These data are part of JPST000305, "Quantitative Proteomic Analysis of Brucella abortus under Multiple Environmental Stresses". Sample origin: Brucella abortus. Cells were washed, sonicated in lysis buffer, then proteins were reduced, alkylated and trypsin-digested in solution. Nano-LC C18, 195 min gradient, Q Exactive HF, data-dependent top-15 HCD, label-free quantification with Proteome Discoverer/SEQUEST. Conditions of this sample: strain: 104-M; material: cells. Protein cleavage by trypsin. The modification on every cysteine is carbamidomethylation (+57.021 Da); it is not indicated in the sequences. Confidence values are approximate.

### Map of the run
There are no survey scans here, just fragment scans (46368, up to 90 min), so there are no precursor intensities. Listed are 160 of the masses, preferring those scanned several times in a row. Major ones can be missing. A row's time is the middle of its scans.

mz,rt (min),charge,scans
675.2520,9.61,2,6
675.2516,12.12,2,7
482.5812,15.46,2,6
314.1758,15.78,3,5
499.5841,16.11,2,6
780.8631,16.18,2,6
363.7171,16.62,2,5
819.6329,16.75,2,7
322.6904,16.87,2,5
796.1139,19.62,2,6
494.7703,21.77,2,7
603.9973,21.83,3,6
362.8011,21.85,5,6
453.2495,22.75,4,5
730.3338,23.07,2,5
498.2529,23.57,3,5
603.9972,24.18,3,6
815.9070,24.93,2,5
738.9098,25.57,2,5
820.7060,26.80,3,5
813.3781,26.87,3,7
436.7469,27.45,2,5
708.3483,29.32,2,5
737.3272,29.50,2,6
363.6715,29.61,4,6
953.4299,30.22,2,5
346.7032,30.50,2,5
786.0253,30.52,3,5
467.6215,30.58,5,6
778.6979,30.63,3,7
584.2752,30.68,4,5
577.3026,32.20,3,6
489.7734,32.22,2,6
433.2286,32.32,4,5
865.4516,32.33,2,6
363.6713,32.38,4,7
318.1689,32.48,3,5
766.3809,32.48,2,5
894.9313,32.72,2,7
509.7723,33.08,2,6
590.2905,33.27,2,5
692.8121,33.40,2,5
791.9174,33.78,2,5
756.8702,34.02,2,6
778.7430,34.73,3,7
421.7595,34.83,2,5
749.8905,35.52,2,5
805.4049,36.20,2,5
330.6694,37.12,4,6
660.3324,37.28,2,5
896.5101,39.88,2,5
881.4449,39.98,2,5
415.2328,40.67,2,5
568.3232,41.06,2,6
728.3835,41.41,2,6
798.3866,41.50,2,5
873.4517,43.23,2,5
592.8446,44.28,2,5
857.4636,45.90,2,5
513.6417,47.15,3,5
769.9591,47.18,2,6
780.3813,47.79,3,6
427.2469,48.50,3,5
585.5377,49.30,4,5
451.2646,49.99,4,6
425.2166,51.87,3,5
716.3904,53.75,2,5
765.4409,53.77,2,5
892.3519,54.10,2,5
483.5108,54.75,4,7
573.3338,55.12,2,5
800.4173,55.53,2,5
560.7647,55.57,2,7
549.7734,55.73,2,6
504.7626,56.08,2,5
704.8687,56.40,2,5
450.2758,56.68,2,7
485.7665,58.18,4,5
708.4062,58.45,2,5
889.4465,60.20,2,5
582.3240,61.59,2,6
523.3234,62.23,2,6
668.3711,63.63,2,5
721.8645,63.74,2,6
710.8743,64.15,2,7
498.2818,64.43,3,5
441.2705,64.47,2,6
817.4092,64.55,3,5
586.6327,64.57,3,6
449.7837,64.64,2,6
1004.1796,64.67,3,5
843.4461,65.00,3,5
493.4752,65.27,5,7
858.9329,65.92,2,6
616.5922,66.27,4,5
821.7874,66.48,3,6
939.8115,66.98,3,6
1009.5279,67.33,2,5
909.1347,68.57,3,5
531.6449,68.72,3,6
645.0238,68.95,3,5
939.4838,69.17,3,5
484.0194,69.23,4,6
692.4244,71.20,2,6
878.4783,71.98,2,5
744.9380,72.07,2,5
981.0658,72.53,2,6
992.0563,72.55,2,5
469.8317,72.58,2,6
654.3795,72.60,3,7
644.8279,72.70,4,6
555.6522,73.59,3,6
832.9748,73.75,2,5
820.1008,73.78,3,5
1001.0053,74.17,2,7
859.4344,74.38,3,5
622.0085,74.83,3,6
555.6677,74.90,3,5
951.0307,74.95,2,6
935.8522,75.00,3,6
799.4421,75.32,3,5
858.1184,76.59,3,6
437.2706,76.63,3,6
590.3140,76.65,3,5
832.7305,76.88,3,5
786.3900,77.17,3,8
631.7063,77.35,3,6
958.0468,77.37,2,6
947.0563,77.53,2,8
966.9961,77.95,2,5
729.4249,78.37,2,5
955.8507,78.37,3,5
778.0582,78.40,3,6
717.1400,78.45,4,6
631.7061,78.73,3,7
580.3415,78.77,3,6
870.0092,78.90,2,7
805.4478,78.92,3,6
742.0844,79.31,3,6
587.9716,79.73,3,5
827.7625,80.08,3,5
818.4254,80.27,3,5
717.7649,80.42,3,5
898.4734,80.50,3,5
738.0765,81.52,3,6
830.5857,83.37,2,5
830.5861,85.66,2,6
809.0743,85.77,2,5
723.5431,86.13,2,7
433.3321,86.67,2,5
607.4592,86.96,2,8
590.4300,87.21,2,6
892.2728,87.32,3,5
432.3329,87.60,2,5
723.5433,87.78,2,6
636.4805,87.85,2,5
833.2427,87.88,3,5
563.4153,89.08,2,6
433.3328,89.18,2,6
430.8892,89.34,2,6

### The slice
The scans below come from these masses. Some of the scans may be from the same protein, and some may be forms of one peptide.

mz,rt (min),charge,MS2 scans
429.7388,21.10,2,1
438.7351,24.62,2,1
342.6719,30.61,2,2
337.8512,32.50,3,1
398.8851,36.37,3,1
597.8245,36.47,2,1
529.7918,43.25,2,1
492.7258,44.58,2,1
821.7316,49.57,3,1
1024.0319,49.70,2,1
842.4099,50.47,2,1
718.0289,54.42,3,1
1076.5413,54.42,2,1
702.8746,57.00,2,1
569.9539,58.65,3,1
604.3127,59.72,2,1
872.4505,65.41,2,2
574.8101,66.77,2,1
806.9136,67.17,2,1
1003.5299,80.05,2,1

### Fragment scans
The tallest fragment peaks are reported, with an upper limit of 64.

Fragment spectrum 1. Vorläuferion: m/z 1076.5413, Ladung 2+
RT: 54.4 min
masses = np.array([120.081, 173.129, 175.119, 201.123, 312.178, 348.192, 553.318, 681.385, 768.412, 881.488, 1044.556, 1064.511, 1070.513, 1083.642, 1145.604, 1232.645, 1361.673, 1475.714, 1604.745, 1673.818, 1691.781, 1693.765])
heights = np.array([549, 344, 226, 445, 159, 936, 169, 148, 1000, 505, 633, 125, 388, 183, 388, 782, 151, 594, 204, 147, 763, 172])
Ions assigned: 175.119 [y1], 312.178 [y2], 553.318 [y5], 681.385 [y6], 768.412 [y7], 881.488 [y8], 1044.556 [y9], 1145.604 [y10], 1232.645 [y11], 1361.673 [y12], 1475.714 [y13], 1604.745 [y14], 1691.781 [y15], 201.123 [b2], 348.192 [b3], 1673.818 [y15-H2O], 173.129 [a2], 120.081 [imm. F]
Rank 1: SLFLSENESTYISQGAIHR
How sure: 0.99

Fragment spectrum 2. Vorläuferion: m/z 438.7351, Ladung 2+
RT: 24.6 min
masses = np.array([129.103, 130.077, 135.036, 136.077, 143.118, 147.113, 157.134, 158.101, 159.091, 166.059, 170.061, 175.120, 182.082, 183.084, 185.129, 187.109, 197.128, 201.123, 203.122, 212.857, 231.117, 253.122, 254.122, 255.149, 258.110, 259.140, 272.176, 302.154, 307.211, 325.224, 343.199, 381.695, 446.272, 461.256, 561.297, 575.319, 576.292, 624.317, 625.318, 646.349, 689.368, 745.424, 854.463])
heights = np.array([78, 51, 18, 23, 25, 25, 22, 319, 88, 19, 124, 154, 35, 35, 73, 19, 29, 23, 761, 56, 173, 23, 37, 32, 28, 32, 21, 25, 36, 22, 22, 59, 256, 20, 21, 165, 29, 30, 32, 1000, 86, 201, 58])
Ions assigned: 175.120 [y1], 446.272 [y4], 575.319 [y5], 646.349 [y6], 745.424 [y7], 231.117 [b2], 302.154 [b3], 259.140 [y2-NH3], 203.122 [a2], 258.110 [AEG internal]
Rank 1: MVAEGITR
How sure: 0.99

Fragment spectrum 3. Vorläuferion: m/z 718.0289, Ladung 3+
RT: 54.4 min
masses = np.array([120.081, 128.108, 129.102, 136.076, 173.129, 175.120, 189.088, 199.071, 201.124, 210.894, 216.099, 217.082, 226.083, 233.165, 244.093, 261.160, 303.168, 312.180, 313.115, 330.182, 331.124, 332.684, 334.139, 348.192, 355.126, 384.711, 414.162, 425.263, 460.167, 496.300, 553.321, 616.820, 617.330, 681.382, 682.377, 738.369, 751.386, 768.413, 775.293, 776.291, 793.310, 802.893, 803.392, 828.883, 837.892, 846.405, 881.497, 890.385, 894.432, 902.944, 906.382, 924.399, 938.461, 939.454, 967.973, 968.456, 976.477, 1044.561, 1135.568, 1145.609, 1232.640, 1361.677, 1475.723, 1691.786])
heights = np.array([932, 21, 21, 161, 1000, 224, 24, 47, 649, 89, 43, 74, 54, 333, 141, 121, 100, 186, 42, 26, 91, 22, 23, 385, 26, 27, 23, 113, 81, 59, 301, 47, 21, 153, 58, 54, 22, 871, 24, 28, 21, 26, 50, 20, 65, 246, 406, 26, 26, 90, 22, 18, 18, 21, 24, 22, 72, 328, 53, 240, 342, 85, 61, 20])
Same neutral mass as scan 1, in a different charge state and at about the same time. Recurring here: scan 1's y7, y8, y9, y10, y11, y12, y13 and y15.
Ions assigned: 175.120 [y1], 312.180 [y2], 425.263 [y3], 496.300 [y4], 553.321 [y5], 681.382 [y6], 768.413 [y7], 384.711 [y7 2+], 881.497 [y8], 1044.561 [y9], 1145.609 [y10], 1232.640 [y11], 616.820 [y11 2+], 1361.677 [y12], 1475.723 [y13], 738.369 [y13 2+], 802.893 [y14 2+], 1691.786 [y15], 846.405 [y15 2+], 902.944 [y16 2+], 976.477 [y17 2+], 201.124 [b2], 348.192 [b3], 332.684 [y6-NH3 2+], 751.386 [y7-NH3], 837.892 [y15-NH3 2+], 894.432 [y16-NH3 2+], 967.973 [y17-NH3 2+], 330.182 [b3-H2O], 173.129 [a2], 189.088 [ST internal], 199.071 [SE-H2O internal], 216.099 [SQ internal], 217.082 [SE internal], 226.083 [EN-H2O internal], 233.165 [LF-CO internal], 244.093 [EN internal], 261.160 [LF internal], 313.115 [SEN-H2O internal], 331.124 [SEN internal], 460.167 [SENE internal], 120.081 [imm. F], 136.076 [imm. Y], 803.392 [y14 2+ isotope]
Rank 1: SLFLSENESTYISQGAIHR
How sure: 0.99

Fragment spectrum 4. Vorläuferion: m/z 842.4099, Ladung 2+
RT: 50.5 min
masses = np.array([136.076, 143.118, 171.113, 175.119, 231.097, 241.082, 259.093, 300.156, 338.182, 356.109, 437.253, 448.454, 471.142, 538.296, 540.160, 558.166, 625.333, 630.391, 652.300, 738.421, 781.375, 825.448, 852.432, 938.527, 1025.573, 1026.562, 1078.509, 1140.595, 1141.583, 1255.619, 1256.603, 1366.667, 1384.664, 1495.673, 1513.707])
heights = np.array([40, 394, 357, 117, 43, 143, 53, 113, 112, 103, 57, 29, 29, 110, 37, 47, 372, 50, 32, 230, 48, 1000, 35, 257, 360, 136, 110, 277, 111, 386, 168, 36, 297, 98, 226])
Ions assigned: 175.119 [y1], 338.182 [y2], 437.253 [y3], 538.296 [y4], 625.333 [y5], 738.421 [y6], 825.448 [y7], 938.527 [y8], 1025.573 [y9], 1140.595 [y10], 1255.619 [y11], 1384.664 [y12], 1513.707 [y13], 171.113 [b2], 300.156 [b3], 1366.667 [y12-H2O], 143.118 [a2], 231.097 [EE-CO internal], 241.082 [EE-H2O internal], 259.093 [EE internal], 136.076 [imm. Y]
Rank 1: AVEEDDSISLSTVYR
How sure: 0.99

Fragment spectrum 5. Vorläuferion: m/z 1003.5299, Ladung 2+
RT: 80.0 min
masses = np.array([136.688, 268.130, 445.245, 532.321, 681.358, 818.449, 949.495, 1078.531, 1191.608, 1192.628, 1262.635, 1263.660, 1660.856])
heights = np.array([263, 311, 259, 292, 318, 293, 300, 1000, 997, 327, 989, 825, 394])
Ions assigned: 532.321 [y4], 818.449 [y7], 949.495 [y8], 1078.531 [y9], 1191.608 [y10], 1262.635 [y11], 1660.856 [y15]
Rank 1: MTLPSTIALEMATNPFLR
How sure: 0.90

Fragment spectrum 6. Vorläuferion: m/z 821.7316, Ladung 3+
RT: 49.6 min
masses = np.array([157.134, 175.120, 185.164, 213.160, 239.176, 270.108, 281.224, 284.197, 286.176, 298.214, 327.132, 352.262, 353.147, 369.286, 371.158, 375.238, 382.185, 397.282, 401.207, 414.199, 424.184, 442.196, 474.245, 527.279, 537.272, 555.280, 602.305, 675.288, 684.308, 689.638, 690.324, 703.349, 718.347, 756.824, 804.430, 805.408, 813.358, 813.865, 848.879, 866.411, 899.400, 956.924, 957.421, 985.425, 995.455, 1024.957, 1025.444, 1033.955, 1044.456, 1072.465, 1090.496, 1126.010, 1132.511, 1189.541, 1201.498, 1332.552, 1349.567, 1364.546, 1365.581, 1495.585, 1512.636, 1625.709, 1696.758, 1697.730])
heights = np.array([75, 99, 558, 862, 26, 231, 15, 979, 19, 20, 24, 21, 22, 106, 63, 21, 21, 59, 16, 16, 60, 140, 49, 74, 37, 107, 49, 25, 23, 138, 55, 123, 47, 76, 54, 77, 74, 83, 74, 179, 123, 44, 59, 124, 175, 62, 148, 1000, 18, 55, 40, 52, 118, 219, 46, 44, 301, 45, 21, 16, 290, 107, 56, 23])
Ions assigned: 175.120 [y1], 474.245 [y4], 602.305 [y5], 703.349 [y6], 866.411 [y7], 995.455 [y8], 1132.511 [y9], 1189.541 [y10], 1349.567 [y11], 675.288 [y11 2+], 1512.636 [y12], 756.824 [y12 2+], 1625.709 [y13], 813.358 [y13 2+], 1696.758 [y14], 848.879 [y14 2+], 899.400 [y15 2+], 956.924 [y16 2+], 985.425 [y17 2+], 1033.955 [y18 2+], 1090.496 [y19 2+], 1126.010 [y20 2+], 213.160 [b2], 284.197 [b3], 397.282 [b4], 1332.552 [y11-NH3], 1495.585 [y12-NH3], 1024.957 [y18-H2O 2+], 1025.444 [y18-NH3 2+], 185.164 [a2], 369.286 [a4], 270.108 [PGD internal], 286.176 [TAL internal], 371.158 [PGDT internal], 442.196 [PGDTA internal], 555.280 [PGDTAL internal], 813.865 [y13 2+ isotope], 957.421 [y16 2+ isotope]
Rank 1: LVALPGDTALYCGHEYTQNNAR
How sure: 0.99

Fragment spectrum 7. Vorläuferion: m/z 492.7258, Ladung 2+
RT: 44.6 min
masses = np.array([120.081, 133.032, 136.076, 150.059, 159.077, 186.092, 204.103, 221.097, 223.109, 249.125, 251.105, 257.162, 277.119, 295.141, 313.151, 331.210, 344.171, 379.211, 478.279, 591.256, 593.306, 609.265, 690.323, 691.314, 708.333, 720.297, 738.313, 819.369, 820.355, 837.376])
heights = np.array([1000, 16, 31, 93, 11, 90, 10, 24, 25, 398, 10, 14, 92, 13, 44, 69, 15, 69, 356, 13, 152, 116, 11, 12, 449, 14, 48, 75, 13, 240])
Ions assigned: 331.210 [y3], 478.279 [y4], 593.306 [y5], 708.333 [y6], 837.376 [y7], 277.119 [b2], 257.162 [y2-NH3], 690.323 [y6-H2O], 691.314 [y6-NH3], 819.369 [y7-H2O], 820.355 [y7-NH3], 249.125 [a2], 120.081 [imm. F]
Rank 1: FEDDFGRV
How sure: 0.99

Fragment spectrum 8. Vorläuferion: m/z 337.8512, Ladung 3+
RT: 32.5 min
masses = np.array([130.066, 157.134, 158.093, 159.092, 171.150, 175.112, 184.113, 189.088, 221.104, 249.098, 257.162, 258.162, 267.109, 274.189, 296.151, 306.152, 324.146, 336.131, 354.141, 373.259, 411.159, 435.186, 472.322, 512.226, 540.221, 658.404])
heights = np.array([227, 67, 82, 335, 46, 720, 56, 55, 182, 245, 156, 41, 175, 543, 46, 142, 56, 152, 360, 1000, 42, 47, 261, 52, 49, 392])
Ions assigned: 274.189 [y2], 373.259 [y3], 472.322 [y4], 658.404 [y5], 354.141 [b3], 540.221 [b4], 158.093 [y1-NH3], 257.162 [y2-NH3], 336.131 [b3-H2O], 189.088 [a2], 512.226 [a4], 249.098 [EH-H2O internal], 267.109 [EH internal], 296.151 [HW-CO internal], 324.146 [HW internal], 159.092 [imm. W]
Rank 1: SEHWVVVR
How sure: 0.99

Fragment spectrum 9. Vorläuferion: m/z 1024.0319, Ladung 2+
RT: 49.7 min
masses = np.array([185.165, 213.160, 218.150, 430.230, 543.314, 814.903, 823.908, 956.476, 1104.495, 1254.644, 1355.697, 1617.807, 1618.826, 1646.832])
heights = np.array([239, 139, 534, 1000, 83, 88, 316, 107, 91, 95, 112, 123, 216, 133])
Ions assigned: 218.150 [y2], 430.230 [y4], 543.314 [y5], 956.476 [y8], 1254.644 [y12], 1355.697 [y13], 1646.832 [y16], 823.908 [y16 2+], 213.160 [b2], 1617.807 [b16], 814.903 [y16-H2O 2+], 185.165 [a2]
Rank 1: VISTPGHTAGGISYYLPDAK
How sure: 0.90

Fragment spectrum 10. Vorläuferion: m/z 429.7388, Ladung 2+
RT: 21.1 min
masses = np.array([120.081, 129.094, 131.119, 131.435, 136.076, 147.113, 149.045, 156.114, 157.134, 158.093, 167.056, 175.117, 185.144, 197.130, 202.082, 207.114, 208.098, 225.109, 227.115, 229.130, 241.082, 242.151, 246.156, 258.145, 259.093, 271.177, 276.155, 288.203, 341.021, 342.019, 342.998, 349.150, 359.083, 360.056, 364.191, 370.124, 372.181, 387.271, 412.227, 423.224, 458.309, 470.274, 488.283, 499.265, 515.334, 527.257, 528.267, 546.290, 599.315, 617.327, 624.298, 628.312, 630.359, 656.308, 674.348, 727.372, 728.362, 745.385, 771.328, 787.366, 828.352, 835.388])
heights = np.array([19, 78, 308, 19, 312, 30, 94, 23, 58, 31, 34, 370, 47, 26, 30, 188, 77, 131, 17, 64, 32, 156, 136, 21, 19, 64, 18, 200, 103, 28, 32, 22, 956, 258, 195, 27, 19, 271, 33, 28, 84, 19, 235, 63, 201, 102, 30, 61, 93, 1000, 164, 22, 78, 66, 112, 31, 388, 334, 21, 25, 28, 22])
Ions assigned: 175.117 [y1], 246.156 [y2], 488.283 [y4], 617.327 [y5], 745.385 [y6], 242.151 [b2], 158.093 [y1-NH3], 229.130 [y2-NH3], 470.274 [y4-H2O], 599.315 [y5-H2O], 727.372 [y6-H2O], 728.362 [y6-NH3], 364.191 [y6-H2O 2+]
Rank 1: LQEEIAR
How sure: 0.99
Another precursor seems to contribute: DSRPAEDGAVIR/3 at m/z 429.22, with 288.203 [y2], 387.271 [y3], 458.309 [y4], 515.334 [y5], 527.257 [b5], 630.359 [y6], 771.328 [b7], 828.352 [b8]

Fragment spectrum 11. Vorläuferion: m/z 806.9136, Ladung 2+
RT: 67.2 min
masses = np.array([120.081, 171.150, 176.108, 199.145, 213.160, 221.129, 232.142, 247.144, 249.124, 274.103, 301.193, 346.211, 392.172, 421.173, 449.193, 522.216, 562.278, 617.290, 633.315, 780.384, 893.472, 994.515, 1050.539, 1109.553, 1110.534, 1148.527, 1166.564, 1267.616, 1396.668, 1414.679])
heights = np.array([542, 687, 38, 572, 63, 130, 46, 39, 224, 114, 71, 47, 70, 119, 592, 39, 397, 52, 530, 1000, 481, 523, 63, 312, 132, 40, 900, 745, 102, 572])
Ions assigned: 232.142 [y2], 392.172 [y3], 449.193 [y4], 562.278 [y5], 633.315 [y6], 780.384 [y7], 893.472 [y8], 994.515 [y9], 1109.553 [y10], 1166.564 [y11], 1267.616 [y12], 1414.679 [y13], 199.145 [b2], 346.211 [b3], 1396.668 [y13-H2O], 171.150 [a2], 221.129 [FT-CO internal], 247.144 [VF internal], 249.124 [FT internal], 274.103 [TGD internal], 421.173 [FTGD internal], 120.081 [imm. F]
Rank 1: VVFTGDTLFALGCGR
How sure: 0.99

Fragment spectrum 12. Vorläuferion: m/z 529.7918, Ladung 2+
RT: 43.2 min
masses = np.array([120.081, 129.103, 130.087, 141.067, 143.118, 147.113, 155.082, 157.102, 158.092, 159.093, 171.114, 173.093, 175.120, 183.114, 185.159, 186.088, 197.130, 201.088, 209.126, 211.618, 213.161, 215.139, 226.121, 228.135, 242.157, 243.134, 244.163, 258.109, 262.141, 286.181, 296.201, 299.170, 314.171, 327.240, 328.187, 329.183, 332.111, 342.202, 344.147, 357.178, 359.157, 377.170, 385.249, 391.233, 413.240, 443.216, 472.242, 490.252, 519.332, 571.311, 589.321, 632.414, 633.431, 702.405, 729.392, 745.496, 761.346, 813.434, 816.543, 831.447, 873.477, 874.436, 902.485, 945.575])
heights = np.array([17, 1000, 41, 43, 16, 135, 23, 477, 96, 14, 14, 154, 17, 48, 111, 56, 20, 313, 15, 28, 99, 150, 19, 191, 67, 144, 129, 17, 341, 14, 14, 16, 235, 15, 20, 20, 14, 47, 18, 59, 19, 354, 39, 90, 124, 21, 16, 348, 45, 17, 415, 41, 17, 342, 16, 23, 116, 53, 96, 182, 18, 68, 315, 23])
Ions assigned: 147.113 [y1], 262.141 [y2], 377.170 [y3], 490.252 [y4], 589.321 [y5], 702.405 [y6], 831.447 [y7], 902.485 [y8], 228.135 [b3], 357.178 [b4], 130.087 [y1-NH3], 359.157 [y3-H2O], 472.242 [y4-H2O], 571.311 [y5-H2O], 813.434 [y7-H2O], 129.103 [a2], 329.183 [a4], 143.118 [VA-CO internal], 171.114 [VA internal], 173.093 [AE-CO internal], 201.088 [AE internal], 213.161 [IV internal], 328.187 [VID internal], 342.202 [EIV internal], 344.147 [IDD internal], 413.240 [VAEI internal], 443.216 [VIDD internal]
Rank 1: GVAEIVIDDK
How sure: 0.99
Another precursor seems to contribute: IEAIIKPFK/2 at m/z 529.84, with 243.134 [b2], 314.171 [b3], 391.233 [y3], 519.332 [y4], 632.414 [y5], 745.496 [y6], 945.575 [y8]

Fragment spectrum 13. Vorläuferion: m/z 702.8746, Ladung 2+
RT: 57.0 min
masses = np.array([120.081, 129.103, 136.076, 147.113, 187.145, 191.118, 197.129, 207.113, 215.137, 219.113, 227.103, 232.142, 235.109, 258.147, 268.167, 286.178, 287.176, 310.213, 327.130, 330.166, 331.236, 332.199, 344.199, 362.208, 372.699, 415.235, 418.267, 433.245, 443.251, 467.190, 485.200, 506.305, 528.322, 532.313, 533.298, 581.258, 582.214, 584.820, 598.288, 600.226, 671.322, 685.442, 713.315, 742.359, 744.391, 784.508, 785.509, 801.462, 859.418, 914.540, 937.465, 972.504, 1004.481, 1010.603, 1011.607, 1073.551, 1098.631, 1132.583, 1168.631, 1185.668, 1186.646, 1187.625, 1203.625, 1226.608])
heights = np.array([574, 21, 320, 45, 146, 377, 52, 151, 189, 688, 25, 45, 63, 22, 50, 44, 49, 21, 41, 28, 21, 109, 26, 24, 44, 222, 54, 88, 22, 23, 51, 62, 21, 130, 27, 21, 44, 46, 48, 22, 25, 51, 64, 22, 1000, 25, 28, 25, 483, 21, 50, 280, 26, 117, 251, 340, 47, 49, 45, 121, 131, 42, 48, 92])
Ions assigned: 147.113 [y1], 331.236 [y3], 418.267 [y4], 532.313 [y5], 744.391 [y7], 372.699 [y7 2+], 859.418 [y8], 972.504 [y9], 1073.551 [y10], 219.113 [b2], 332.199 [b3], 433.245 [b4], 129.103 [y1-H2O], 1168.631 [y11-H2O], 584.820 [y11-H2O 2+], 415.235 [b4-H2O], 528.322 [b5-H2O], 191.118 [a2], 268.167 [ALT-H2O internal], 286.178 [ALT internal], 327.130 [PDN internal], 330.166 [TID internal], 443.251 [LTID internal], 485.200 [PDNSA internal], 598.288 [PDNSAL internal], 120.081 [imm. F]
Rank 1: FALTIDPDNSALK
How sure: 0.99

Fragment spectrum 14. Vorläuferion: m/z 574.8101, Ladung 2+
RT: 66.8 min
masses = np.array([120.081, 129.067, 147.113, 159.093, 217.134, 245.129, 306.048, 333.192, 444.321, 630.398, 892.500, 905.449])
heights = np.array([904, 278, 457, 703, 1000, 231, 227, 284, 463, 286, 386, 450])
Ions assigned: 147.113 [y1], 444.321 [y4], 630.398 [y5], 892.500 [y7], 129.067 [b2], 120.081 [imm. F], 159.093 [imm. W]
Rank 1: AGQDFWALIK
How sure: 0.99

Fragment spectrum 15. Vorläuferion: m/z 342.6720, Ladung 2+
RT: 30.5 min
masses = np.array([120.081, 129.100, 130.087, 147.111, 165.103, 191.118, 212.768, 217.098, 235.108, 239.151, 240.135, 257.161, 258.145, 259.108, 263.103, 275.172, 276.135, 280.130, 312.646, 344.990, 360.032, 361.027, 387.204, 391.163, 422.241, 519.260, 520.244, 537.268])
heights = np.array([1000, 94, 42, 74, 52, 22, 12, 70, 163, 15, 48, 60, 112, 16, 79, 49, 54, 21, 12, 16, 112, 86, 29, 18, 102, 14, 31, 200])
Ions assigned: -
Rank 1: no confident match

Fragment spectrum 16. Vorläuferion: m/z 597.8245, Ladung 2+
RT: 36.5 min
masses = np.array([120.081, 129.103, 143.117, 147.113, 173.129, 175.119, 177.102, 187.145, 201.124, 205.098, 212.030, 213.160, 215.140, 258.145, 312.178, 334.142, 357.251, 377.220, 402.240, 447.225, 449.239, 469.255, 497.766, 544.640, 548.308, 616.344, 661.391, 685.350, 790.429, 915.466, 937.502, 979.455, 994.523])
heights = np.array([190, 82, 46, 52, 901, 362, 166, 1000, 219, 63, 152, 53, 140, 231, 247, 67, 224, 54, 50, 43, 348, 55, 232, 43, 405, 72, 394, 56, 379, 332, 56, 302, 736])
Ions assigned: 175.119 [y1], 312.178 [y2], 449.239 [y3], 548.308 [y4], 661.391 [y5], 790.429 [y6], 937.502 [y7], 469.255 [y7 2+], 994.523 [y8], 497.766 [y8 2+], 201.124 [b2], 258.145 [b3], 173.129 [a2], 177.102 [GF-CO internal], 205.098 [GF internal], 213.160 [IV internal], 334.142 [GFE internal], 447.225 [LGFE internal], 120.081 [imm. F]
Rank 1: SLGFEIVHHR
How sure: 0.99

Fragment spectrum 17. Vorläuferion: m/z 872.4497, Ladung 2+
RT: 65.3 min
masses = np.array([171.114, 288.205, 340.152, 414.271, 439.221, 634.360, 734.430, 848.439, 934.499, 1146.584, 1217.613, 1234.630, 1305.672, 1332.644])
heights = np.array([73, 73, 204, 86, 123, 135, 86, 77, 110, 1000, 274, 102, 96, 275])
Ions assigned: 288.205 [y2], 734.430 [y6], 934.499 [y8], 1146.584 [y10], 1217.613 [y11], 1332.644 [y12], 171.114 [b2]
Rank 1: LGLQDAPDEAVFAEIR
How sure: 0.90

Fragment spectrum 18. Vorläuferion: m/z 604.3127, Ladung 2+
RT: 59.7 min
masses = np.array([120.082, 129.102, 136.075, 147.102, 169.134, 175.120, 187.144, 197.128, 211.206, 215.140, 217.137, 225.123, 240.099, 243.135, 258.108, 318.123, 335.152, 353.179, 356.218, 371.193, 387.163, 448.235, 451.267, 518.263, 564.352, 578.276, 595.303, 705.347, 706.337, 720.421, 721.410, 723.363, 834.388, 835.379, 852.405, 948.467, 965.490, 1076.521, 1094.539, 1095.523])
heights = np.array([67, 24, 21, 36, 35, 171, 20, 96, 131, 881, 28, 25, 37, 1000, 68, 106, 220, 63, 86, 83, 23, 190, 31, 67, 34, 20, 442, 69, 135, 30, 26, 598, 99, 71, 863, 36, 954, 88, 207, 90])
Ions assigned: 175.120 [y1], 335.152 [y2], 448.235 [y3], 595.303 [y4], 723.363 [y5], 852.405 [y6], 965.490 [y7], 1094.539 [y8], 243.135 [b2], 356.218 [b3], 318.123 [y2-NH3], 578.276 [y4-NH3], 706.337 [y5-NH3], 834.388 [y6-H2O], 835.379 [y6-NH3], 948.467 [y7-NH3], 1076.521 [y8-H2O], 225.123 [b2-H2O], 215.140 [a2], 240.099 [EQ-H2O internal], 258.108 [EQ internal], 371.193 [IEQ internal], 518.263 [IEQF internal], 120.082 [imm. F]
Rank 1: LEIEQFICR
How sure: 0.99

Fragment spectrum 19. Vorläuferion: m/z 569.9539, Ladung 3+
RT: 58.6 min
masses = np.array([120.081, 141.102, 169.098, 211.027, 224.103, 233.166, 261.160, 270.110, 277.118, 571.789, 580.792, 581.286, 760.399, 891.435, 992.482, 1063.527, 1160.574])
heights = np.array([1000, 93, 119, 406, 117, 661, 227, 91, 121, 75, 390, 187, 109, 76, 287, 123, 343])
Ions assigned: 760.399 [y6], 891.435 [y7], 992.482 [y8], 1063.527 [y9], 1160.574 [y10], 580.792 [y10 2+], 261.160 [b2], 571.789 [y10-H2O 2+], 233.166 [a2], 141.102 [PA-CO internal], 169.098 [PA internal], 277.118 [FE internal], 120.081 [imm. F]
Rank 1: LFEGTPATMFHSLEK
How sure: 0.90

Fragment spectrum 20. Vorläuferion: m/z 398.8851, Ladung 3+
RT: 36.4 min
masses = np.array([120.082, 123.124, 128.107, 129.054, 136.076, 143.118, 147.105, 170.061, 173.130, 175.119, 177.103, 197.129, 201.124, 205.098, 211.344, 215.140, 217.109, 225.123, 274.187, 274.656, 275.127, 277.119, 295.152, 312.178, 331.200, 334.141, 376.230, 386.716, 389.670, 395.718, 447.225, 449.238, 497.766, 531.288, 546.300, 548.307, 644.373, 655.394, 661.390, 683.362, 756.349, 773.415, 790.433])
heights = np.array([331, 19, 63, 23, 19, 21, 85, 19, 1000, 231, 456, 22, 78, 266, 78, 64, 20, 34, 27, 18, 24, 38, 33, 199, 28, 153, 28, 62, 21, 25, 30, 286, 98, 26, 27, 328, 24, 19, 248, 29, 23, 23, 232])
Same neutral mass as scan 16, in a different charge state and at about the same time. Recurring here: that scan's b2, y1, y2, y3, y4, y5, y6 and y8 2+.
Ions assigned: 175.119 [y1], 312.178 [y2], 449.238 [y3], 225.123 [y3 2+], 548.307 [y4], 274.656 [y4 2+], 661.390 [y5], 331.200 [y5 2+], 790.433 [y6], 395.718 [y6 2+], 497.766 [y8 2+], 201.124 [b2], 295.152 [y2-NH3], 386.716 [y6-H2O 2+], 173.130 [a2], 177.103 [GF-CO internal], 205.098 [GF internal], 275.127 [HH internal], 277.119 [FE internal], 334.141 [GFE internal], 447.225 [LGFE internal], 120.082 [imm. F]
Rank 1: SLGFEIVHHR
How sure: 0.99

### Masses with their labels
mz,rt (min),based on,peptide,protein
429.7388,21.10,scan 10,LQEEIAR,fur
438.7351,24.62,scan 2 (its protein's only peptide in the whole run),MVAEGITR,cobH (rests on one peptide)
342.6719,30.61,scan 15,unassigned,-
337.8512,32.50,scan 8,SEHWVVVR,mannose-1-phosphate guanylyltransferase (Q57EJ2)
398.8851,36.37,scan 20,SLGFEIVHHR,fur
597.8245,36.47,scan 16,SLGFEIVHHR,fur
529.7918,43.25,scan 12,GVAEIVIDDK,mannose-1-phosphate guanylyltransferase (Q57EJ2)
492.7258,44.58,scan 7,FEDDFGRV,mannose-1-phosphate guanylyltransferase (Q57EJ2)
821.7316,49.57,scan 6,LVALPGDTALYCGHEYTQNNAR,gloB
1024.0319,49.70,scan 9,VISTPGHTAGGISYYLPDAK,gloB
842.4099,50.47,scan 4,AVEEDDSISLSTVYR,fur
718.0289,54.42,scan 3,SLFLSENESTYISQGAIHR,mannose-1-phosphate guanylyltransferase (Q57EJ2)
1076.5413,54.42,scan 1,SLFLSENESTYISQGAIHR,mannose-1-phosphate guanylyltransferase (Q57EJ2)
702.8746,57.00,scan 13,FALTIDPDNSALK,gloB
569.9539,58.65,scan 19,LFEGTPATMFHSLEK,gloB
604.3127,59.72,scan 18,LEIEQFICR,gloB
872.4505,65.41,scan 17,LGLQDAPDEAVFAEIR,gloB
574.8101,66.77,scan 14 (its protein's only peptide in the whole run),AGQDFWALIK,thiG (rests on one peptide)
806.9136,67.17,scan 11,VVFTGDTLFALGCGR,gloB
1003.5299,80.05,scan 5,MTLPSTIALEMATNPFLR,gloB

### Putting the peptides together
- Scans 1, 3, 7, 8 and 12: 4 peptides of mannose-1-phosphate guanylyltransferase (BruAb1_0561, Q57EJ2). These scans cover residues 403-439 and 467-474 of its 474 residues.
- Scans 4, 10, 16 and 20: 3 peptides of Ferric uptake regulation protein (fur, P0C106). These scans cover residues 48-62 and 115-131 of its 141 residues.
- Scans 5, 6, 9, 11, 13, 17, 18 and 19: 8 peptides of Hydroxyacylglutathione hydrolase (gloB, Q57AW2). These scans cover residues 5-13, 110-194, 209-226 and 236-251 of its 257 residues.